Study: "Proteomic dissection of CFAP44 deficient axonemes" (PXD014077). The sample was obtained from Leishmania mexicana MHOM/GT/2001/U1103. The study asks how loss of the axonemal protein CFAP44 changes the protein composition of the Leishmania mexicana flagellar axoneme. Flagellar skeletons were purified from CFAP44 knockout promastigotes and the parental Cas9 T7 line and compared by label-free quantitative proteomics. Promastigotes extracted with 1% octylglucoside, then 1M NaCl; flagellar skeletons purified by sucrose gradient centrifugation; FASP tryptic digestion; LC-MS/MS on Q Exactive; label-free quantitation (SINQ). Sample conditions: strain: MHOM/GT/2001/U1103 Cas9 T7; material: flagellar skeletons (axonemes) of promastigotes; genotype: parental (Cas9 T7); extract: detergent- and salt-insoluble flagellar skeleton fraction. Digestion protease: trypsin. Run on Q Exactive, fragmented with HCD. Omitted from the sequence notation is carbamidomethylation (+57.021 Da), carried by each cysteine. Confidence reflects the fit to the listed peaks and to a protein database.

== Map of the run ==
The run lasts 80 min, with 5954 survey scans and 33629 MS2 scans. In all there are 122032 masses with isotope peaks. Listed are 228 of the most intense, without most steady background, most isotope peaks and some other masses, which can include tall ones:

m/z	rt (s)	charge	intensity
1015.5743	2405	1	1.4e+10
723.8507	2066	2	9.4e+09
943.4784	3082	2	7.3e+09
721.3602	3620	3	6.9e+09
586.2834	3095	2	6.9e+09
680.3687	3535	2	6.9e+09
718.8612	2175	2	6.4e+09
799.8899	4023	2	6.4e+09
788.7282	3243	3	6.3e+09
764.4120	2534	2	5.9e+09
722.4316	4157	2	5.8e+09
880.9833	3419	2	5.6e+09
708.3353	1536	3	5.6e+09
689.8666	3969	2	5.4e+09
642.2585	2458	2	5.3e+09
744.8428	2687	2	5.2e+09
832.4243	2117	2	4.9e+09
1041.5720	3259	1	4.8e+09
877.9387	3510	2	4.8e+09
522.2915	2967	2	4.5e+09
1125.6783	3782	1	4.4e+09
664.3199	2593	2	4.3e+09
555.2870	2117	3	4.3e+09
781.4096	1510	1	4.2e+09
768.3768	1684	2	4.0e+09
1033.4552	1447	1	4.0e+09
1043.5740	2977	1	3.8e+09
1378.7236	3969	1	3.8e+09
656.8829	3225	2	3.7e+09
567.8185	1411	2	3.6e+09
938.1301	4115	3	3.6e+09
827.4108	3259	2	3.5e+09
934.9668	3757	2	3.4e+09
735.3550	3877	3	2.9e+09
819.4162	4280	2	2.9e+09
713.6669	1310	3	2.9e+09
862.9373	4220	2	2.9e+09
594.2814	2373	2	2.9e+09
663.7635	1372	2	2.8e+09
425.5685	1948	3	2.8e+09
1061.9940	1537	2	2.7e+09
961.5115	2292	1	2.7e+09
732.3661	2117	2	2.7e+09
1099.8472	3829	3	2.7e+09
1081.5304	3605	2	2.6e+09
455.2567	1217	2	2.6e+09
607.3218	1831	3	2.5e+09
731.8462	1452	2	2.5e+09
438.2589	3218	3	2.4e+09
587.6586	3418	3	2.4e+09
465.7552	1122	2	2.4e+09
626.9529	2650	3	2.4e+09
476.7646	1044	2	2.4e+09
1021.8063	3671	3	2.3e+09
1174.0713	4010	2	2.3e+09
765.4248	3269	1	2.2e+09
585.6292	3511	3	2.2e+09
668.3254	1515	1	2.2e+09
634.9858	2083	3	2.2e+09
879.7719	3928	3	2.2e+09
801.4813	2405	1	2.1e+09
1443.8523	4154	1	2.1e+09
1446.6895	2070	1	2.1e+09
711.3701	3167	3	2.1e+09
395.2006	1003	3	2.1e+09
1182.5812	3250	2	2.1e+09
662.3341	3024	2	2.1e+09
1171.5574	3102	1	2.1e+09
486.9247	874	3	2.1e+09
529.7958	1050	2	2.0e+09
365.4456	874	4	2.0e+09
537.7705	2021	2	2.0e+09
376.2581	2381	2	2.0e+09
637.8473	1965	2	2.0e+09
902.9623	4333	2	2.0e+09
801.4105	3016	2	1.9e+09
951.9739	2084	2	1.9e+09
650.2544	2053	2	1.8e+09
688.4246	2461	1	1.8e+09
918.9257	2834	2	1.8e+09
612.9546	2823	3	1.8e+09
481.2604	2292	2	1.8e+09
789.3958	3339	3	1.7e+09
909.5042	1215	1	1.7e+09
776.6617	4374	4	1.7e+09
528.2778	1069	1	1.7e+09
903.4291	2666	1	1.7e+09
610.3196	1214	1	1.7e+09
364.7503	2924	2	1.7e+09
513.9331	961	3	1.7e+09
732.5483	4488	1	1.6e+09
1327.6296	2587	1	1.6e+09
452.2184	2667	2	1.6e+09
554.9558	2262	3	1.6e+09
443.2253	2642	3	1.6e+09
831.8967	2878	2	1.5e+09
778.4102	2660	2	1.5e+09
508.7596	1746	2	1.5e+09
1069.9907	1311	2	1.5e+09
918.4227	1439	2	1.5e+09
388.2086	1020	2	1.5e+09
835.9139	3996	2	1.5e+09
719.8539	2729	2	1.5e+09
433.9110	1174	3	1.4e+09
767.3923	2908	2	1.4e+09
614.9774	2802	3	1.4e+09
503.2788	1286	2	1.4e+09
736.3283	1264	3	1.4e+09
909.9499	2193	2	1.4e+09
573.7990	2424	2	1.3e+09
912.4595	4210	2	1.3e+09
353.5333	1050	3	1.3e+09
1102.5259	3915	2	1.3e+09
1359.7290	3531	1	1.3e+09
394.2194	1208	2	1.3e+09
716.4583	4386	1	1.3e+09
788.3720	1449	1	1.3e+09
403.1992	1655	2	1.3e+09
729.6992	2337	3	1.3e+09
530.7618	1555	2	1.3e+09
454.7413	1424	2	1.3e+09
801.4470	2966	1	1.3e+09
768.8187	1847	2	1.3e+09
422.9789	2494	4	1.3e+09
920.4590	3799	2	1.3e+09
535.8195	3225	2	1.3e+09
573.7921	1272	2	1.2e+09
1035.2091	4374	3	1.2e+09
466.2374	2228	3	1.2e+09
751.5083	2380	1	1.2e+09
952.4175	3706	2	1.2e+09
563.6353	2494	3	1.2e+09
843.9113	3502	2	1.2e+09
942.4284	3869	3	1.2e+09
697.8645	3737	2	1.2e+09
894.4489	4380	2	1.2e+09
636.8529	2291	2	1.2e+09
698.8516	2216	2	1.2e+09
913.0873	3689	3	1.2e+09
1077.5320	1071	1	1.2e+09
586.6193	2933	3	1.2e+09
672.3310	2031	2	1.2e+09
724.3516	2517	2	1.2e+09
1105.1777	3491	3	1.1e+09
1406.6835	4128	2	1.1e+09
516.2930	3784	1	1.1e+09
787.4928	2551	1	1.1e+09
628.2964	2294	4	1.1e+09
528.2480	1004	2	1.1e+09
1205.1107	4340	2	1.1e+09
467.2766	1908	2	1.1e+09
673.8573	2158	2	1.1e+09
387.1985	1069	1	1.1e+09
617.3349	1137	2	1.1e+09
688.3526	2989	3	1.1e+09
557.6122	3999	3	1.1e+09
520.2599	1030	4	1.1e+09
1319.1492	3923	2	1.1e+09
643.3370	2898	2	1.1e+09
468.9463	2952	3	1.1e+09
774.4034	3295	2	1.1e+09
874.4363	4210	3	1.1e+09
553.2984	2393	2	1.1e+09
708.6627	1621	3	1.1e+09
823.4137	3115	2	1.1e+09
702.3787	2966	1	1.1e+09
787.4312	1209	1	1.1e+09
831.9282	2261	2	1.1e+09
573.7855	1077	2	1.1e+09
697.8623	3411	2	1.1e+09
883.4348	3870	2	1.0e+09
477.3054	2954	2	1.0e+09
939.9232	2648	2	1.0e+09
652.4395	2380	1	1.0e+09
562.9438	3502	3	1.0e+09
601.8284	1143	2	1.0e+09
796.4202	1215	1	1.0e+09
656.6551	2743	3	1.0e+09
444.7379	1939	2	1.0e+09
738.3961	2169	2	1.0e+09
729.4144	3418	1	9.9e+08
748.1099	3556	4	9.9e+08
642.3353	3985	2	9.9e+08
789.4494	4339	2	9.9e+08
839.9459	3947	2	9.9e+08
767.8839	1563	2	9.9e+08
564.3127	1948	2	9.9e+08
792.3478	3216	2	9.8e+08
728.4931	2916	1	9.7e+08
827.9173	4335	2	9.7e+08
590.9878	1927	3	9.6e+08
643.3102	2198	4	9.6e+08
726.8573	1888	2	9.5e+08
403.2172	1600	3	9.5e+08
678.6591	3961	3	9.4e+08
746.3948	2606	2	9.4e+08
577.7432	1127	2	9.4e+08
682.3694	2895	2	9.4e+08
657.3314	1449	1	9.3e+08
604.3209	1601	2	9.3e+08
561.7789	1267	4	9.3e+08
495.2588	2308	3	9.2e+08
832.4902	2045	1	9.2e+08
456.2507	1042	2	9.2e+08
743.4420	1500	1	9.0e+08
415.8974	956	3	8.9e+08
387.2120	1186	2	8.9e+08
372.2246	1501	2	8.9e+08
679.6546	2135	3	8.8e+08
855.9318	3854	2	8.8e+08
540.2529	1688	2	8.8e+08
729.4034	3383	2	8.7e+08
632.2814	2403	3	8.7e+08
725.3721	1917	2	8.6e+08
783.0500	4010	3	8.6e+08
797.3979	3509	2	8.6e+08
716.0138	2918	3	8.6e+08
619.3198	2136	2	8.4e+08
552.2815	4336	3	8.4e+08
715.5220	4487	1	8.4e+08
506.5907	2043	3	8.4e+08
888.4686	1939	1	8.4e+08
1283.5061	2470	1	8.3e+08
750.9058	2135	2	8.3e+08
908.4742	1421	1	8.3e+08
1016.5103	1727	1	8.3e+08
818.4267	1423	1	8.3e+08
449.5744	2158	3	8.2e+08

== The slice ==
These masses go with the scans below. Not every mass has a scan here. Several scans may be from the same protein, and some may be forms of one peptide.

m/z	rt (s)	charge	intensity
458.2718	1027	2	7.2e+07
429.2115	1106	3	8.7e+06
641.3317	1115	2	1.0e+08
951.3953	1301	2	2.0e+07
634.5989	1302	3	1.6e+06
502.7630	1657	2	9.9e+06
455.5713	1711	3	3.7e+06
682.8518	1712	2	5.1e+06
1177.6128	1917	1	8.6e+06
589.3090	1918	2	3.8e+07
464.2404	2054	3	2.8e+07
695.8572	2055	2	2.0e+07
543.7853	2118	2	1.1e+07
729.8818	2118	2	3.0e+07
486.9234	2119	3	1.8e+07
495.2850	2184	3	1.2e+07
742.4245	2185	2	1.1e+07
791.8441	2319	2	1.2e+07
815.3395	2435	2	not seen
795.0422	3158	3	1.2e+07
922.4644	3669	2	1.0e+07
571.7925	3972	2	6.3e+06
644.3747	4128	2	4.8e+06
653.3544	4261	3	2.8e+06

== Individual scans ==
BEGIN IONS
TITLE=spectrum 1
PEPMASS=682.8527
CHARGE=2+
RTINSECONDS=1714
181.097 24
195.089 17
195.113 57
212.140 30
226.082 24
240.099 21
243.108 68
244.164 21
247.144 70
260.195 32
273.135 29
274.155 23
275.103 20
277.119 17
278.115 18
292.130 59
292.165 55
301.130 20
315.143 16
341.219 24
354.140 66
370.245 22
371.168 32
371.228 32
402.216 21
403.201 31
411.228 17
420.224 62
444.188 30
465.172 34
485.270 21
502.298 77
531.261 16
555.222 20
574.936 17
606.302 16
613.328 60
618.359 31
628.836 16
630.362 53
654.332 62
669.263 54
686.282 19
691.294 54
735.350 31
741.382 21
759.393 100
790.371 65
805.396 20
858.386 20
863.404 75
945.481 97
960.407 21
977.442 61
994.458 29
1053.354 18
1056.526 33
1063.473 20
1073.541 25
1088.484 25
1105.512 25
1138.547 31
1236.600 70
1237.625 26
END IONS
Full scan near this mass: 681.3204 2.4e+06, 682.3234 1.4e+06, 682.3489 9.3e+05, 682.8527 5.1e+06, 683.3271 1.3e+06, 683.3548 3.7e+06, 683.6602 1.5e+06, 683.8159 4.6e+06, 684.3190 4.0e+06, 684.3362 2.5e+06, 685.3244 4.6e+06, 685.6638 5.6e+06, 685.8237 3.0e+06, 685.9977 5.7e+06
Match: KYQWEQNQIK
Confidence: 0.99
Fragment assignments: int. QN (243.108) | y2 (260.195) | b2-H2O (274.155) | int. YQ (292.130) | b2 (292.165) | int. QW (315.143) | y3-H2O (370.245) | int. QNQ (371.168) | y3-NH3 (371.228) | b3-H2O (402.216) | b3-NH3 (403.201) | b3 (420.224) | int. QWE (444.188) | y4-NH3 (485.270) | y4 (502.298) | b4 (606.302) | y5-NH3 (613.328) | y5 (630.362) | b5 (735.350) | y6-H2O (741.382) | y6 (759.393) | b6 (863.404) | y7 (945.481) | b7-NH3 (960.407) | b7 (977.442) | y8-NH3 (1056.526) | y8 (1073.541) | b8-NH3 (1088.484) | b8 (1105.512) | y9 (1236.600)

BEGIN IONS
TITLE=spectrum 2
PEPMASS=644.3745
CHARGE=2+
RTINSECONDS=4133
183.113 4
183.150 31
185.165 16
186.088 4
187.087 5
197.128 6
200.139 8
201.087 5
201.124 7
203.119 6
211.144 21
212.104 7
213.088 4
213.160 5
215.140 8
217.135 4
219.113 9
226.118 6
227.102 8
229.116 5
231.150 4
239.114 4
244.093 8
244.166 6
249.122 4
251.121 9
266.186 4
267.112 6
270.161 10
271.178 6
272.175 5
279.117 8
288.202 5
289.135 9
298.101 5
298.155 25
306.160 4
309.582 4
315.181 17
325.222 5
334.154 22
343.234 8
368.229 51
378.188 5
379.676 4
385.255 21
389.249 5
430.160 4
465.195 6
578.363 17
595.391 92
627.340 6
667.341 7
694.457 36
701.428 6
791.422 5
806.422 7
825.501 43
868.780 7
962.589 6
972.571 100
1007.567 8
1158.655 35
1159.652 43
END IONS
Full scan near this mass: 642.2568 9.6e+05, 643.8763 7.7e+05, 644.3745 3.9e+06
Match: KWFMVPLPLR selected as M+1
Confidence: 0.99
Fragment assignments: int. PL-CO (183.150) | int. VP (197.128) | int. PL (211.144) | int. FM-CO (251.121) | y2-NH3 (271.178) | int. FM (279.117) | y2 (288.202) | b2-NH3 (298.155) | int. WF-CO (306.160) | b2 (315.181) | int. WF (334.154) | y3-NH3 (368.229) | y3 (385.255) | int. WFM (465.195) | y5-NH3 (578.363) | y5 (595.391) | y6 (694.457) | y7 (825.501) | y8 (972.571) | y9 (1158.655) | y9 isotope (1159.652)

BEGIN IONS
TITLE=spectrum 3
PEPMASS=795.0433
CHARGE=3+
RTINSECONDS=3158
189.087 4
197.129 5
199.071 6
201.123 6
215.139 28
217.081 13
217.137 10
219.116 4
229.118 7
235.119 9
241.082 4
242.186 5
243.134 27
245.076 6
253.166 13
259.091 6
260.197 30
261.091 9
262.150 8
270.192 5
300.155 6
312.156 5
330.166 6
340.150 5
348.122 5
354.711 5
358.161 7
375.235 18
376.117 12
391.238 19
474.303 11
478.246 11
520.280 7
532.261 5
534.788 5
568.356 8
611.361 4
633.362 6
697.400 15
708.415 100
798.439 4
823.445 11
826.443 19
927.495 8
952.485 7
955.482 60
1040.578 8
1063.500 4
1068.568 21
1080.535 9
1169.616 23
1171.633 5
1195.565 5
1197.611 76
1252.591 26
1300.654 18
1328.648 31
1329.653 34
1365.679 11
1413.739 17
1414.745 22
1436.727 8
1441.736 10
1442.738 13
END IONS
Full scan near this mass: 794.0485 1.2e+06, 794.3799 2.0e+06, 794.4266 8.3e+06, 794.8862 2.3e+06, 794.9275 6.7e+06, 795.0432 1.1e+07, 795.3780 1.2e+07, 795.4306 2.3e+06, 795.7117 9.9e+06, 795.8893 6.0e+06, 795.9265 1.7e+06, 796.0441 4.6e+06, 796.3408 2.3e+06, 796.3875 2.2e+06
Match: LESEMEDLALGDQEDPHVLSR
Confidence: 0.99
Fragment assignments: a2 (215.139) | b2 (243.134) | y2 (262.150) | int. DLA (300.155) | b3-H2O (312.156) | b3 (330.166) | int. EDL-H2O (340.150) | int. SEM (348.122) | y6++ (354.711) | int. EDL (358.161) | y3 (375.235) | int. MED (376.117) | y4 (474.303) | y9-NH3++ (532.261) | y5 (611.361) | y6 (708.415) | y7 (823.445) | y8 (952.485) | y9 (1080.535) | y10 (1195.565) | y11 (1252.591) | y12 (1365.679)
Another precursor seems to contribute: LRAQVEEELEMLK, charge 2, m/z 794.42; its peaks: y2 (260.197) | b2 (270.192) | y3 (391.238) | y4 (520.280) | b5 (568.356) | y5 (633.362) | b6 (697.400) | b7 (826.443) | b8 (955.482) | b9 (1068.568) | b10 (1197.611) | b11 (1328.648) | b12 (1441.736)

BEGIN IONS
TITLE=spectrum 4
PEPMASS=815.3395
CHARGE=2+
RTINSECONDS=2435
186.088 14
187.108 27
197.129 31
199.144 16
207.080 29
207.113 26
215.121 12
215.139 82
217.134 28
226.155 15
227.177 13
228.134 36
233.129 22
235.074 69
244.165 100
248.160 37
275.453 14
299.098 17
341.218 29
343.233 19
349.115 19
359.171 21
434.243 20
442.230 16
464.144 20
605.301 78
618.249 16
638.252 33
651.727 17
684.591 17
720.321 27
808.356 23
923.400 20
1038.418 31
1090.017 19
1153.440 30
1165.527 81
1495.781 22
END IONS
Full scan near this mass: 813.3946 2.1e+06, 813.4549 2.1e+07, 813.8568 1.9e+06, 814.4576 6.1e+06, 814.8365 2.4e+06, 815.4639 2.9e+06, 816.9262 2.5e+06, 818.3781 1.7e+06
Match: EISFDDADVSCESR
Confidence: 0.85
Fragment assignments: a2 (215.139) | y5 (638.252) | y8 (923.400) | y9 (1038.418) | y10 (1153.440)

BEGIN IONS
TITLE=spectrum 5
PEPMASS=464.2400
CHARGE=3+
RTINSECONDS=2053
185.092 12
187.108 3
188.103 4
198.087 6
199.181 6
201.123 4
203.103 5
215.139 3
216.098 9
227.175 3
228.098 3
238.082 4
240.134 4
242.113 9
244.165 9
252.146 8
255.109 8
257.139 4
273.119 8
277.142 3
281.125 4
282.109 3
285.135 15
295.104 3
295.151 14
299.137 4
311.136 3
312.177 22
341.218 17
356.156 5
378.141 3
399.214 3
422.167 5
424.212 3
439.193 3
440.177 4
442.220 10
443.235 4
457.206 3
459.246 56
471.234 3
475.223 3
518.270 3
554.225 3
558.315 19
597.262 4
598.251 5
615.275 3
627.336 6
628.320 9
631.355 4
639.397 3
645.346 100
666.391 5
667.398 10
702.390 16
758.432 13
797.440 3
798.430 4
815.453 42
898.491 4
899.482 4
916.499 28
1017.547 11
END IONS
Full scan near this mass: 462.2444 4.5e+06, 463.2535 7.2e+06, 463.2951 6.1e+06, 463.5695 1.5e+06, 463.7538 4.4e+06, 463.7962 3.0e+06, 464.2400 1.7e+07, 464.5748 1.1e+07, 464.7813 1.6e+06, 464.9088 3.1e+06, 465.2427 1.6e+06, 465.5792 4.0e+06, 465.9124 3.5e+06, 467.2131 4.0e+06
Match: TGNTTTGISVFHR
Confidence: 0.99
Fragment assignments: int. TT-H2O (185.092) | int. SV (187.108) | int. NT-CO (188.103) | int. NT-H2O (198.087) | int. IS (201.123) | int. TT (203.103) | int. NT (216.098) | b3-H2O (255.109) | int. FH-CO (257.139) | b3 (273.119) | int. FH (285.135) | y2-NH3 (295.151) | y2 (312.177) | b4-H2O (356.156) | y3-NH3 (442.220) | b5-H2O (457.206) | y3 (459.246) | int. SVFH (471.234) | y4 (558.315) | b7-H2O (615.275) | y5-H2O (627.336) | y5-NH3 (628.320) | y5 (645.346) | y6 (758.432) | y7-H2O (797.440) | y7-NH3 (798.430) | y7 (815.453) | y8-H2O (898.491) | y8 (916.499) | y9 (1017.547)

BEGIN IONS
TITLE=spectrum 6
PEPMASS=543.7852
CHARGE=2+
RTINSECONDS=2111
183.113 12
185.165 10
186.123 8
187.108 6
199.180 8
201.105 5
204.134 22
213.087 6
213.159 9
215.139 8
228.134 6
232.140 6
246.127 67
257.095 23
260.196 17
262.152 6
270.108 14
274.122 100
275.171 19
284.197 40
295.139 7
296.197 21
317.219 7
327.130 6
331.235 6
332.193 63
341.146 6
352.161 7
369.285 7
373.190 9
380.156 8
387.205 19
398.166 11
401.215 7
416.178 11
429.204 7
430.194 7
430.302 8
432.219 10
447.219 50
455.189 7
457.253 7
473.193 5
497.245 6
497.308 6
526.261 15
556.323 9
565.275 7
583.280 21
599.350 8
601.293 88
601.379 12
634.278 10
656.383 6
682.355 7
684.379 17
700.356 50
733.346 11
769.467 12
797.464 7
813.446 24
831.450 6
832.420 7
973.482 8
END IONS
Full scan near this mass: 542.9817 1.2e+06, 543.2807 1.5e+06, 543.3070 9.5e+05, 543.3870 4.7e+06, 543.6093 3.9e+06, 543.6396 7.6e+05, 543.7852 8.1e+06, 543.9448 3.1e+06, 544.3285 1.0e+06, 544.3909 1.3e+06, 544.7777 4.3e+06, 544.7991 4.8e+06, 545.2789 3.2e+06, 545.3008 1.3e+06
Match: ICLVGPN[Deamidated]GAGK
Confidence: 0.98
Fragment assignments: int. LV-CO (185.165) | y2-H2O (186.123) | y2-NH3 (187.108) | y2 (204.134) | int. PN[Deamidated] (213.087) | int. LV (213.159) | a2 (246.127) | int. GPN[Deamidated] (270.108) | b2 (274.122) | y3 (275.171) | int. GPN[Deamidated]G (327.130) | y4 (332.193) | int. PN[Deamidated]GA (341.146) | int. CLV (373.190) | b3 (387.205) | int. PN[Deamidated]GAG (398.166) | y5-NH3 (430.194) | y5 (447.219) | y7 (601.293) | y8 (700.356) | y9 (813.446) | y10 (973.482)

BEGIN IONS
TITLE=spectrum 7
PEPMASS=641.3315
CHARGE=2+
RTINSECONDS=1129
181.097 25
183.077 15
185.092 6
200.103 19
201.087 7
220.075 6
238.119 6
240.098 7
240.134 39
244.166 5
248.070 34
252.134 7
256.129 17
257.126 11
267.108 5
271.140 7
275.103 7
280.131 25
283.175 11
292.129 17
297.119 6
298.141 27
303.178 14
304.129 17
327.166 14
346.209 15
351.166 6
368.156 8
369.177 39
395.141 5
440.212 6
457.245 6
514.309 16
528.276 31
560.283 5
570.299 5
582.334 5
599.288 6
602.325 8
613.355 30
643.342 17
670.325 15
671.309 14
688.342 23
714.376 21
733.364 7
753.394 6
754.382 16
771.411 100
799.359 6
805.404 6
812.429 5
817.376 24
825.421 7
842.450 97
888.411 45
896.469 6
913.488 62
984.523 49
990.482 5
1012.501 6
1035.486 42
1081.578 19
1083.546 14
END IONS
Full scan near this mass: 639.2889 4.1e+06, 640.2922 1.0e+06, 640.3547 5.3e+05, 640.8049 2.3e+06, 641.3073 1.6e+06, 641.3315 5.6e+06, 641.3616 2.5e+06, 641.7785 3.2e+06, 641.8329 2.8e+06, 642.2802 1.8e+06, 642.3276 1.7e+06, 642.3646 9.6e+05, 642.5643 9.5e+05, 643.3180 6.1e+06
Match: EAPAADVPRAER
Confidence: 0.55
Fragment assignments: b2-H2O (183.077) | b2 (201.087) | int. APA (240.134) | b3-H2O (280.131) | b3 (298.141) | b4-H2O (351.166) | b4 (369.177) | b5 (440.212) | y8++ (457.245) | y7-NH3 (825.421) | y7 (842.450) | y8-NH3 (896.469) | y8 (913.488) | y9 (984.523) | y10 (1081.578)

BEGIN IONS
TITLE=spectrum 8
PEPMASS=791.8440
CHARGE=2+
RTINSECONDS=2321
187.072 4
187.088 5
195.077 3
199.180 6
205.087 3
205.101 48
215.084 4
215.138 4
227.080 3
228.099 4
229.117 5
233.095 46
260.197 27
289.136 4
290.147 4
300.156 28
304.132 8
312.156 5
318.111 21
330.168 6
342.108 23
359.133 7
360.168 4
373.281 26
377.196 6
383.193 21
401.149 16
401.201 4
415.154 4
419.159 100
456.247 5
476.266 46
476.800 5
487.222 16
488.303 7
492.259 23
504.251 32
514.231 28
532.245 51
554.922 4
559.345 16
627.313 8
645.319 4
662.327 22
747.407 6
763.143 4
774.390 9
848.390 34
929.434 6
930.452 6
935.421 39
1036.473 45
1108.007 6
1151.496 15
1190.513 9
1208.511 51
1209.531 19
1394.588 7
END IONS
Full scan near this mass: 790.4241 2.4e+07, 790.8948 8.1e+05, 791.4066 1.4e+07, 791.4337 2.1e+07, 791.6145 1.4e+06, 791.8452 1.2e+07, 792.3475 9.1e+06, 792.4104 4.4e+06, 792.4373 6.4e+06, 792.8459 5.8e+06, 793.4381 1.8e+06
Match: STWGDTSGEADVAMR
Confidence: 0.99
Fragment assignments: y2-NH3 (289.136) | int. WGD (359.133) | y3-NH3 (360.168) | y3 (377.196) | y4 (476.266) | y6 (662.327) | y8 (848.390) | y9 (935.421) | y10 (1036.473) | y11 (1151.496) | y12-H2O (1190.513) | y12 (1208.511) | y13 (1394.588)

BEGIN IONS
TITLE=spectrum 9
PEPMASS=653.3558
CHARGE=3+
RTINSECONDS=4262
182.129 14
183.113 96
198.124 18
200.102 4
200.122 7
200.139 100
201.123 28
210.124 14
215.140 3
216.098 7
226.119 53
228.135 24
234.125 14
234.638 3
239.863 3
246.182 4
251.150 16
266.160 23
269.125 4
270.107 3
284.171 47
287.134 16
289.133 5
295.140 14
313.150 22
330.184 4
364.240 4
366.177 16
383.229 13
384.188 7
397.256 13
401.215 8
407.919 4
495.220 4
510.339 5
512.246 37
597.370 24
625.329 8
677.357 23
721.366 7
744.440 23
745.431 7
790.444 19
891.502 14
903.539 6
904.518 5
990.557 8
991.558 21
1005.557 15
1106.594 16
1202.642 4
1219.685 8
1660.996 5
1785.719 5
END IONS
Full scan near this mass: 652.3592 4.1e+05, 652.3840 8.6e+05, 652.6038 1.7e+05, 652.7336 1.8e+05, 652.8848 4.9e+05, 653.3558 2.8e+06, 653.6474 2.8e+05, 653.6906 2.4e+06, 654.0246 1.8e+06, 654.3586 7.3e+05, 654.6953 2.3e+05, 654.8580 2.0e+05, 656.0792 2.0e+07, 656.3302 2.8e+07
Match: QVPQSAQLTNFFSLLHK
Confidence: 0.99
Fragment assignments: a2 (200.139) | b2-H2O (210.124) | b2 (228.135) | y2-H2O (266.160) | int. QSA-H2O (269.125) | y2 (284.171) | int. QSA (287.134) | int. PQS-H2O (295.140) | int. PQS (313.150) | int. PQSA (384.188) | y3 (397.256) | y4 (510.339) | int. PQSAQ (512.246) | y5 (597.370) | int. PQSAQL (625.329) | b7-H2O (721.366) | y6 (744.440) | y7 (891.502) | y8 (1005.557) | y9 (1106.594) | y10-NH3 (1202.642) | y10 (1219.685)

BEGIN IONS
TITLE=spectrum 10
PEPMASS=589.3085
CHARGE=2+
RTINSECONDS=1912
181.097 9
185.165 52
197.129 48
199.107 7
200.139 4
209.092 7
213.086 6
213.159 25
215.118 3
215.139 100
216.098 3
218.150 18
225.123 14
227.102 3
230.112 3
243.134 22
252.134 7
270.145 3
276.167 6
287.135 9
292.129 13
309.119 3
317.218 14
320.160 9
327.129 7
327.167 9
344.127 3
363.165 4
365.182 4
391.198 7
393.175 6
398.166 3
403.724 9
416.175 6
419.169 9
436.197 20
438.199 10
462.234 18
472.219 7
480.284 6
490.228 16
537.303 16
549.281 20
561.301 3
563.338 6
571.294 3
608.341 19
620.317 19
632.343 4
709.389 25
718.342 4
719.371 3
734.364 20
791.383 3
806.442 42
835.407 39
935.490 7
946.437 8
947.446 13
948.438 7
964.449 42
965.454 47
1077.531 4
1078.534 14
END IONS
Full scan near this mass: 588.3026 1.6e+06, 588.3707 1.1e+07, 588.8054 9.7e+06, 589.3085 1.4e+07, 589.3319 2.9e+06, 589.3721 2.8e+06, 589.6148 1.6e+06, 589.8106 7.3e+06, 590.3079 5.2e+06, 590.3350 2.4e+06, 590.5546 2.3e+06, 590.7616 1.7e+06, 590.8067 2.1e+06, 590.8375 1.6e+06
Match: ELEPTAGYVAK
Confidence: 0.99
Fragment assignments: y2-H2O (200.139) | a2 (215.139) | y2 (218.150) | b2-H2O (225.123) | int. TAG (230.112) | b2 (243.134) | int. PTA-H2O (252.134) | int. PTA (270.145) | int. AGY (292.129) | y3 (317.218) | int. GYV (320.160) | int. PTAG (327.167) | int. AGYV (391.198) | int. TAGY (393.175) | y8++ (403.724) | y4 (480.284) | int. PTAGY (490.228) | y5 (537.303) | y6 (608.341) | y7 (709.389) | y8 (806.442) | y9 (935.490)

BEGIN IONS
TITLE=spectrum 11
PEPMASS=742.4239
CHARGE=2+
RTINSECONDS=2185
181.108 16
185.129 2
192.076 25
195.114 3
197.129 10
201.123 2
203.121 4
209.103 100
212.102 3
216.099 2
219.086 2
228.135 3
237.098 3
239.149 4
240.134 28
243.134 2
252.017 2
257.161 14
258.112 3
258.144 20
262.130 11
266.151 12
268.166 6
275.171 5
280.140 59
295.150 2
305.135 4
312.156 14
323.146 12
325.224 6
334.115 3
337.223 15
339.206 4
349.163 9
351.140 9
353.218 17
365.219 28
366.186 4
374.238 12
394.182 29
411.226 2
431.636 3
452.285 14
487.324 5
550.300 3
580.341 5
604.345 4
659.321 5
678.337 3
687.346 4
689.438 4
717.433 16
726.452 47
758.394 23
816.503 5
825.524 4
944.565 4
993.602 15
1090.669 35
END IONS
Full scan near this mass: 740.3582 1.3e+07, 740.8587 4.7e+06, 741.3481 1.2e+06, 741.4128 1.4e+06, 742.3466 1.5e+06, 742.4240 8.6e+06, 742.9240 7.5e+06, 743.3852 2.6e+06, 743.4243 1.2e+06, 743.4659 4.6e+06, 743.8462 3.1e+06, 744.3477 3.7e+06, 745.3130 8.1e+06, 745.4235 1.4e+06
Match: AHANPPAVPAALVQK
Confidence: 0.99
Fragment assignments: a2 (181.108) | int. AL (185.129) | int. PP (195.114) | int. VP (197.129) | b2 (209.103) | int. NP (212.102) | int. VQ (228.135) | int. PAA (240.134) | y2-H2O (257.161) | y2-NH3 (258.144) | b3-H2O (262.130) | int. PPA (266.151) | int. PAV (268.166) | y2 (275.171) | b3 (280.140) | int. HAN (323.146) | int. PAAL (353.218) | int. PPAV (365.219) | a4 (366.186) | y3 (374.238) | b4 (394.182) | int. PAALV (452.285) | y4 (487.324) | int. PAALVQ (580.341) | b7 (659.321) | y7 (726.452) | b8 (758.394) | y8 (825.524) | y10 (993.602) | y11 (1090.669)

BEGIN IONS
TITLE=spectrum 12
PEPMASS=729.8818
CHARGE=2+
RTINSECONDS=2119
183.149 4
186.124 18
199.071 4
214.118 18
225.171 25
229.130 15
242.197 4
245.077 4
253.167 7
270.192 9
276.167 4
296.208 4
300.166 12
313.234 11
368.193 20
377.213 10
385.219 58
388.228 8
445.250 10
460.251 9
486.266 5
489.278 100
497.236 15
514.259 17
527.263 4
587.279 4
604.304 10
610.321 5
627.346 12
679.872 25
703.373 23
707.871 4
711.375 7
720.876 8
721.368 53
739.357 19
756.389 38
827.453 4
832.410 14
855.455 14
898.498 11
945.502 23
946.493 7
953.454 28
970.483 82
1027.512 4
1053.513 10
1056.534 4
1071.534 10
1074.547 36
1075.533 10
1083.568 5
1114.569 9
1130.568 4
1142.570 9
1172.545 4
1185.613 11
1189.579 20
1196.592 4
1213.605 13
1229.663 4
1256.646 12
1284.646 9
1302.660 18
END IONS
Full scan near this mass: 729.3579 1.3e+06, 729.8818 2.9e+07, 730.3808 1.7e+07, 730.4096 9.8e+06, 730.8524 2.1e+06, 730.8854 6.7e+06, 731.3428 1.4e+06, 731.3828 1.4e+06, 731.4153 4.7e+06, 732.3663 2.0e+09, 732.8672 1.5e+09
Match: RLDELEVDTAAAR
Confidence: 0.99
Fragment assignments: int. AAA (214.118) | y2-NH3 (229.130) | a2 (242.197) | int. DE (245.077) | b2-NH3 (253.167) | b2 (270.192) | y3-NH3 (300.166) | b3-NH3 (368.193) | b3 (385.219) | y4 (388.228) | a4 (486.266) | y5 (489.278) | b4-NH3 (497.236) | b4 (514.259) | b9-H2O++ (527.263) | y6-NH3 (587.279) | y6 (604.304) | b5-NH3 (610.321) | b5 (627.346) | y7 (703.373) | prec-H2O++ (720.876) | prec-NH3++ (721.368) | b6-NH3 (739.357) | b6 (756.389) | y8 (832.410) | b7 (855.455) | y9 (945.502) | b8-NH3 (953.454) | b8 (970.483) | b9-H2O (1053.513) | y10-H2O (1056.534) | b9 (1071.534) | y10 (1074.547) | a10 (1114.569) | b10 (1142.570) | y11-NH3 (1172.545) | a11 (1185.613) | y11 (1189.579) | b11-NH3 (1196.592) | b11 (1213.605) | a12 (1256.646) | b12 (1284.646) | y12 (1302.660)

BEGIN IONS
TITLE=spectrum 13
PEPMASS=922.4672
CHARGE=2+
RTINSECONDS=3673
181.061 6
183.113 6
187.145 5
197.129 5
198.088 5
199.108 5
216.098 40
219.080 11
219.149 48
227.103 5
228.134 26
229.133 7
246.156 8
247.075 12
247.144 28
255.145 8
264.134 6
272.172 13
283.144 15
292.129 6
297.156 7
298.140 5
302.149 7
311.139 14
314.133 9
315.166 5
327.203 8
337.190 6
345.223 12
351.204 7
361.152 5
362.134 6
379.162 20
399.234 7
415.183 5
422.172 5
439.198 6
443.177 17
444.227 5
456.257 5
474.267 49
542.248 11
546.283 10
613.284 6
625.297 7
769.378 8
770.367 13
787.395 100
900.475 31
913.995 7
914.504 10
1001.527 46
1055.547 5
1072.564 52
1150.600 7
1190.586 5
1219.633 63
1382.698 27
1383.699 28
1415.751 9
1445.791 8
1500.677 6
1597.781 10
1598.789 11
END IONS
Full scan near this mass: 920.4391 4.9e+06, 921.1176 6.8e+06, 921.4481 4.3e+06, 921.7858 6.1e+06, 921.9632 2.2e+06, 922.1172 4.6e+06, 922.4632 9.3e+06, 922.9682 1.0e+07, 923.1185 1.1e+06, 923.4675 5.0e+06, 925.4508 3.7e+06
Match: FVSQYFATLPTDEVAR
Confidence: 0.99
Fragment assignments: int. SQ-H2O (198.088) | int. PT (199.108) | int. SQ (216.098) | a2 (219.149) | b2-H2O (229.133) | y2 (246.156) | b2 (247.144) | int. QY-CO (264.134) | int. YF-CO (283.144) | int. QY (292.129) | int. VSQ-H2O (297.156) | int. YF (311.139) | int. PTD (314.133) | int. VSQ (315.166) | y3 (345.223) | int. SQY-H2O (361.152) | int. SQY (379.162) | int. DEVA (415.183) | int. QYF (439.198) | int. PTDE (443.177) | b4-H2O (444.227) | y4-H2O (456.257) | y4 (474.267) | int. PTDEV (542.248) | int. PTDEVA (613.284) | b5 (625.297) | y7-H2O (769.378) | y7-NH3 (770.367) | y7 (787.395) | y8 (900.475) | y9 (1001.527) | y10-NH3 (1055.547) | y10 (1072.564) | y11 (1219.633) | y12 (1382.698) | y12 isotope (1383.699) | y14 (1597.781) | b14 (1598.789)

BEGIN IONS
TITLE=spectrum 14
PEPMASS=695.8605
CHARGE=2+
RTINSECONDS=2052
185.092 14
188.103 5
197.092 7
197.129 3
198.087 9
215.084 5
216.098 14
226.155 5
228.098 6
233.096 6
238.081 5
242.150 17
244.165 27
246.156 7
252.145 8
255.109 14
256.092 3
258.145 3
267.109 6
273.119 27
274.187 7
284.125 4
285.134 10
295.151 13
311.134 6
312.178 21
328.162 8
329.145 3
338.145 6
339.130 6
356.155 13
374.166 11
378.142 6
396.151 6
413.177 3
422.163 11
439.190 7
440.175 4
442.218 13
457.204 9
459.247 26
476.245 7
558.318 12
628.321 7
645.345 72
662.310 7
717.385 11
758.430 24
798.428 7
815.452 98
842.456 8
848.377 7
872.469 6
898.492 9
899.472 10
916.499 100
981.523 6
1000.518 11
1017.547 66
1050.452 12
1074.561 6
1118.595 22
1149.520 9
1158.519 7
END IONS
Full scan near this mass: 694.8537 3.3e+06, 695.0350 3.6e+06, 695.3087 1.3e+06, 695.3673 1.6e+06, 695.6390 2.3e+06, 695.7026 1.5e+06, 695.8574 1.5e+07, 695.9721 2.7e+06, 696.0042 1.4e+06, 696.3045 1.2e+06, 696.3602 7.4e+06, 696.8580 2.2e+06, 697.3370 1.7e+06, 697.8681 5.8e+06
Same neutral mass as scan 5, in a different charge state and at about the same time. The peaks in common include that scan's y2, y3, y4, y5, y6, y7, y8 and y9.
Match: TGNTTTGISVFHR
Confidence: 0.99
Fragment assignments: int. NT-CO (188.103) | int. NT-H2O (198.087) | int. NT (216.098) | b3-H2O (255.109) | b3-NH3 (256.092) | int. GIS (258.145) | b3 (273.119) | int. FH (285.134) | y2-NH3 (295.151) | y2 (312.178) | b4-H2O (356.155) | b4 (374.166) | y3-NH3 (442.218) | b5-H2O (457.204) | y3 (459.247) | y4 (558.318) | y5-NH3 (628.321) | y5 (645.345) | y6 (758.430) | y7-NH3 (798.428) | y7 (815.452) | y8-H2O (898.492) | y8-NH3 (899.472) | y8 (916.499) | y9-NH3 (1000.518) | y9 (1017.547) | y10 (1118.595)

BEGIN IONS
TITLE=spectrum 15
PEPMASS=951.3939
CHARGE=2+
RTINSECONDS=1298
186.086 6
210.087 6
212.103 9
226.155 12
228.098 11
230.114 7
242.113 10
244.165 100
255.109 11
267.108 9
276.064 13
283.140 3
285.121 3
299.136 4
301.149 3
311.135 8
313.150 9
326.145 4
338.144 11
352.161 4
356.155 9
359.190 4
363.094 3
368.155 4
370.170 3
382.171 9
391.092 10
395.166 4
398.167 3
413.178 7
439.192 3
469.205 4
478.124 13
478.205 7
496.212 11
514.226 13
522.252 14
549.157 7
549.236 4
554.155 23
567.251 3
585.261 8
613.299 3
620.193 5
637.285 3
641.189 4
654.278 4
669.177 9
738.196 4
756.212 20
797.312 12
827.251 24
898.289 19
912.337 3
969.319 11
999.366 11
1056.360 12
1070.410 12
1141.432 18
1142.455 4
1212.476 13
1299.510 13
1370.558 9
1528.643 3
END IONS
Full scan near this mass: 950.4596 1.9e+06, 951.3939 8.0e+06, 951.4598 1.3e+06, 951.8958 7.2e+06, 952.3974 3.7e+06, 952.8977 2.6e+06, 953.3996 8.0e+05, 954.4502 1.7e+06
Match: AGGSTGTASAAASDCDYDPK
Confidence: 0.99
Fragment assignments: b3 (186.086) | int. GTA-H2O (212.103) | y2-H2O (226.155) | int. GTA (230.114) | y2 (244.165) | b4-H2O (255.109) | int. DC (276.064) | int. ASAA (301.149) | b5-H2O (356.155) | y3 (359.190) | int. SDC (363.094) | int. DCD (391.092) | b6-H2O (413.178) | int. SDCD (478.124) | b7-H2O (514.226) | y4 (522.252) | int. DCDY (554.155) | b8-H2O (585.261) | y5 (637.285) | y6 (797.312) | y7 (912.337) | y8 (999.366) | y9 (1070.410) | y10 (1141.432) | y11 (1212.476) | y12 (1299.510) | y13 (1370.558) | y15 (1528.643)

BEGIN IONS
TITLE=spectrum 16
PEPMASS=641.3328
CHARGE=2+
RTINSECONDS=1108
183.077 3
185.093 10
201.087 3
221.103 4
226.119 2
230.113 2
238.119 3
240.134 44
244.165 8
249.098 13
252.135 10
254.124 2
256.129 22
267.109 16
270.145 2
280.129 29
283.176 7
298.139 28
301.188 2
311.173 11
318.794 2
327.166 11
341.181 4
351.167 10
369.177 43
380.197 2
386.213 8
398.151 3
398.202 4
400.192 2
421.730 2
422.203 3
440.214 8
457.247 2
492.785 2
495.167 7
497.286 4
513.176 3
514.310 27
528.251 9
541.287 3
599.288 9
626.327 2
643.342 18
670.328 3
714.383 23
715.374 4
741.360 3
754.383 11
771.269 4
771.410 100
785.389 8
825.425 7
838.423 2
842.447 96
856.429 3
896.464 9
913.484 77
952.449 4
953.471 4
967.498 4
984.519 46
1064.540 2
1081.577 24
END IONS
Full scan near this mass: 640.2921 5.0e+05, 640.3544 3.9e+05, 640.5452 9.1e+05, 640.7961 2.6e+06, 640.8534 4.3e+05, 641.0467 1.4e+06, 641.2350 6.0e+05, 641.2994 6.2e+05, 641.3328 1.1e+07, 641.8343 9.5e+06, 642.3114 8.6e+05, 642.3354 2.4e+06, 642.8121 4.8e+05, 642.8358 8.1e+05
Match: EAPAADVPRAER
Confidence: 0.65
Fragment assignments: b2-H2O (183.077) | b2 (201.087) | int. APA (240.134) | a3 (270.145) | b3-H2O (280.129) | b3 (298.139) | int. APAA (311.173) | a4 (341.181) | b4-H2O (351.167) | b4 (369.177) | y7++ (421.730) | b5-H2O (422.203) | b5 (440.214) | y8++ (457.247) | y10++ (541.287) | y7-NH3 (825.425) | y7 (842.447) | y8-NH3 (896.464) | y8 (913.484) | y9-NH3 (967.498) | y9 (984.519) | y10-NH3 (1064.540) | y10 (1081.577)

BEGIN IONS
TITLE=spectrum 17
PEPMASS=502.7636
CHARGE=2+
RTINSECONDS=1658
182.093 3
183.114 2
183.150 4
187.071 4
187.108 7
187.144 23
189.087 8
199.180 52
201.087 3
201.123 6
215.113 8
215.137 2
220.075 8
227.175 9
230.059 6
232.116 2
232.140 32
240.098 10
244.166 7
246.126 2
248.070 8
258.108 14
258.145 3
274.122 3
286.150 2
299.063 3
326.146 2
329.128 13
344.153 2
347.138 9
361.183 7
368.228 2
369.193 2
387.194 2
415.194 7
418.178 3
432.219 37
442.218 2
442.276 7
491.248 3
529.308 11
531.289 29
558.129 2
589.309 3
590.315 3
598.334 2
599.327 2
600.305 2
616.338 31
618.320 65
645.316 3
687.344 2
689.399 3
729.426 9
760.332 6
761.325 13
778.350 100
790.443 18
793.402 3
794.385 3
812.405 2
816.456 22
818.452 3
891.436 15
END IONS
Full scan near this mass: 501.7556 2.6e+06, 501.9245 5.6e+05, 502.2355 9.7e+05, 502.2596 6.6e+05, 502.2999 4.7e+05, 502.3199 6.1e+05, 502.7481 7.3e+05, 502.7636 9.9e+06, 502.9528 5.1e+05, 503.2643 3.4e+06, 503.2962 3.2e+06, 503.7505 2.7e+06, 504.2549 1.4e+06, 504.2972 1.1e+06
Match: LLCSVAEGR
Confidence: 0.99
Fragment assignments: int. EG (187.071) | int. SV (187.108) | a2 (199.180) | int. AE (201.087) | y2-NH3 (215.113) | int. CS-CO (220.075) | b2 (227.175) | int. CS-H2O (230.059) | y2 (232.140) | int. AEG-H2O (240.098) | int. LC-CO (246.126) | int. CS (248.070) | int. AEG (258.108) | int. SVA (258.145) | int. LC (274.122) | int. CSV-H2O (329.128) | y3-NH3 (344.153) | int. CSV (347.138) | y3 (361.183) | b3-H2O (369.193) | y4-NH3 (415.194) | int. CSVA (418.178) | y4 (432.219) | y5 (531.289) | y6-H2O (600.305) | y6 (618.320) | y7-NH3 (761.325) | y7 (778.350) | y8 (891.436)

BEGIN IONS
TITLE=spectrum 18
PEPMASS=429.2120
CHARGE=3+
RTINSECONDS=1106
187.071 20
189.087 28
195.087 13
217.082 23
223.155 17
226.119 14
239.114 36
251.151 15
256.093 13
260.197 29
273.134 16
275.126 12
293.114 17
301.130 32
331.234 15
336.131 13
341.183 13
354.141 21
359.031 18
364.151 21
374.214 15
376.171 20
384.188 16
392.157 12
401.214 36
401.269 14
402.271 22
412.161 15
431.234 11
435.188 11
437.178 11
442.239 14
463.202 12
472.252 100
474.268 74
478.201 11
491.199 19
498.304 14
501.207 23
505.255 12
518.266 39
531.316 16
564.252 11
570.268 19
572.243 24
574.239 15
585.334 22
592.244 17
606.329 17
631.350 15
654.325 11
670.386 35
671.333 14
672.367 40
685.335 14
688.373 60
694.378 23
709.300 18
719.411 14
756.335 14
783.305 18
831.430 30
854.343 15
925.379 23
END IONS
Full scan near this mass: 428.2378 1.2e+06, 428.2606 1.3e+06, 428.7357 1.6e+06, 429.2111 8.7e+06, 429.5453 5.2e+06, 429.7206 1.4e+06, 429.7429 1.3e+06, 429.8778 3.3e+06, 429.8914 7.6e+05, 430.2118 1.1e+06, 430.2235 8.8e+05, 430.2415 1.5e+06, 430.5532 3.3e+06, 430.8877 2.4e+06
Match: TDTHHYEAALK
Confidence: 0.98
Fragment assignments: a2 (189.087) | b2 (217.082) | y2 (260.197) | y3 (331.234) | y4 (402.271) | b4-H2O (437.178) | b8++ (478.201) | y5 (531.316) | a5 (564.252) | b5-H2O (574.239) | b5 (592.244) | y6 (694.378) | y7 (831.430)

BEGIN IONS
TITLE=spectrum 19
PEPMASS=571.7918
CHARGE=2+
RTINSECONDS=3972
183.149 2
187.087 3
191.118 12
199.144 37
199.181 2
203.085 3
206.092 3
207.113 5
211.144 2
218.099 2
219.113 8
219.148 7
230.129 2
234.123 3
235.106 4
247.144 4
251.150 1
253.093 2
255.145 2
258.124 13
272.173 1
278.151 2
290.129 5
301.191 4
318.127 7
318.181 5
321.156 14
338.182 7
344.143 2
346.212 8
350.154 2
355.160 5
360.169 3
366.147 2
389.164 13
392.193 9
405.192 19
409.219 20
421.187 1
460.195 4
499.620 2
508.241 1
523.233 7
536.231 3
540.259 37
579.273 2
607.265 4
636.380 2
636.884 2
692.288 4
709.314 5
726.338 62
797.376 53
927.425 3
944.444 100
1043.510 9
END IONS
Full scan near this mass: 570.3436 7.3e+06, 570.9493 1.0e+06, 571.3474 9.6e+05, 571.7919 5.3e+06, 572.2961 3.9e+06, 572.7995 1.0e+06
Match: VVFAWMAYR
Confidence: 0.90
Fragment assignments: int. FA-CO (191.118) | b2 (199.144) | int. MA (203.085) | int. AY-CO (207.113) | int. FA (219.113) | int. VF-CO (219.148) | int. AW-CO (230.129) | int. AY (235.106) | int. VF (247.144) | int. AW (258.124) | int. WM-CO (290.129) | int. WM (318.127) | int. VFA (318.181) | y2-NH3 (321.156) | y2 (338.182) | b3 (346.212) | y5-NH3++ (355.160) | int. MAY (366.147) | int. AWM (389.164) | y3-NH3 (392.193) | int. FAW (405.192) | y3 (409.219) | y4-NH3 (523.233) | int. FAWM (536.231) | y4 (540.259) | y5-NH3 (709.314) | y5 (726.338) | y6 (797.376) | y7-NH3 (927.425) | y7 (944.444) | y8 (1043.510)

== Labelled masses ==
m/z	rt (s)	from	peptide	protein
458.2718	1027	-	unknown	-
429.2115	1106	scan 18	TDTHHYEAALK	CCAAT-binding factor domain-containing protein (E9AZ50)
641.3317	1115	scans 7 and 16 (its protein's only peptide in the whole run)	EAPAADVPRAER (uncertain)	Small ribosomal subunit protein uS5 (E9ARV7), if the peptide is right (rests on one peptide)
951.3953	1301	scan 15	AGGSTGTASAAASDCDYDPK	CCAAT-binding factor domain-containing protein (E9AZ50)
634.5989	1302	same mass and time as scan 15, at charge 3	AGGSTGTASAAASDCDYDPK	CCAAT-binding factor domain-containing protein (E9AZ50)
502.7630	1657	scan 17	LLCSVAEGR	CCAAT-binding factor domain-containing protein (E9AZ50)
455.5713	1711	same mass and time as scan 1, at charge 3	KYQWEQNQIK	ABC transporter (E9AS32)
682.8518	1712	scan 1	KYQWEQNQIK	ABC transporter (E9AS32)
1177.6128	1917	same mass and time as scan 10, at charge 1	ELEPTAGYVAK	ABC transporter (E9AS32)
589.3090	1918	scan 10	ELEPTAGYVAK	ABC transporter (E9AS32)
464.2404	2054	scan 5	TGNTTTGISVFHR	CCAAT-binding factor domain-containing protein (E9AZ50)
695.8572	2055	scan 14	TGNTTTGISVFHR	CCAAT-binding factor domain-containing protein (E9AZ50)
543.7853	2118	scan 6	ICLVGPN[Deamidated]GAGK	ABC transporter (E9AS32)
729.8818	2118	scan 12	RLDELEVDTAAAR	ABC transporter (E9AS32)
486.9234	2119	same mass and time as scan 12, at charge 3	RLDELEVDTAAAR	ABC transporter (E9AS32)
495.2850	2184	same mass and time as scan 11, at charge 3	AHANPPAVPAALVQK	CCAAT-binding factor domain-containing protein (E9AZ50)
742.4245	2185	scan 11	AHANPPAVPAALVQK	CCAAT-binding factor domain-containing protein (E9AZ50)
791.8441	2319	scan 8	STWGDTSGEADVAMR	CCAAT-binding factor domain-containing protein (E9AZ50)
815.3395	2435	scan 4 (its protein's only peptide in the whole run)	EISFDDADVSCESR	Uncharacterized protein (E9B2T7) (rests on one peptide)
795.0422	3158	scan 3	LESEMEDLALGDQEDPHVLSR	ABC transporter (E9AS32)
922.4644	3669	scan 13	FVSQYFATLPTDEVAR	CCAAT-binding factor domain-containing protein (E9AZ50)
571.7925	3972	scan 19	VVFAWMAYR	ABC transporter (E9AS32)
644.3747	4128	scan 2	KWFMVPLPLR selected as M+1	CCAAT-binding factor domain-containing protein (E9AZ50)
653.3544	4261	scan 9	QVPQSAQLTNFFSLLHK	CCAAT-binding factor domain-containing protein (E9AZ50)

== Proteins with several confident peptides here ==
- Scans 1, 3, 6, 10, 12 and 19: 6 peptides of ABC transporter (LMXM_19_0800, E9AS32). These scans cover residues 161-181, 188-200, 320-329, 418-428, 438-448 and 517-525 of its 612 residues.
- Scans 2, 5, 8, 9, 11, 13, 14, 15, 17 and 18: 9 peptides of CCAAT-binding factor domain-containing protein (LMXM_27_1450, E9AZ50). These scans cover residues 12-21, 106-116, 134-149, 195-203, 384-400, 453-467, 470-489, 565-577 and 626-640 of its 853 residues.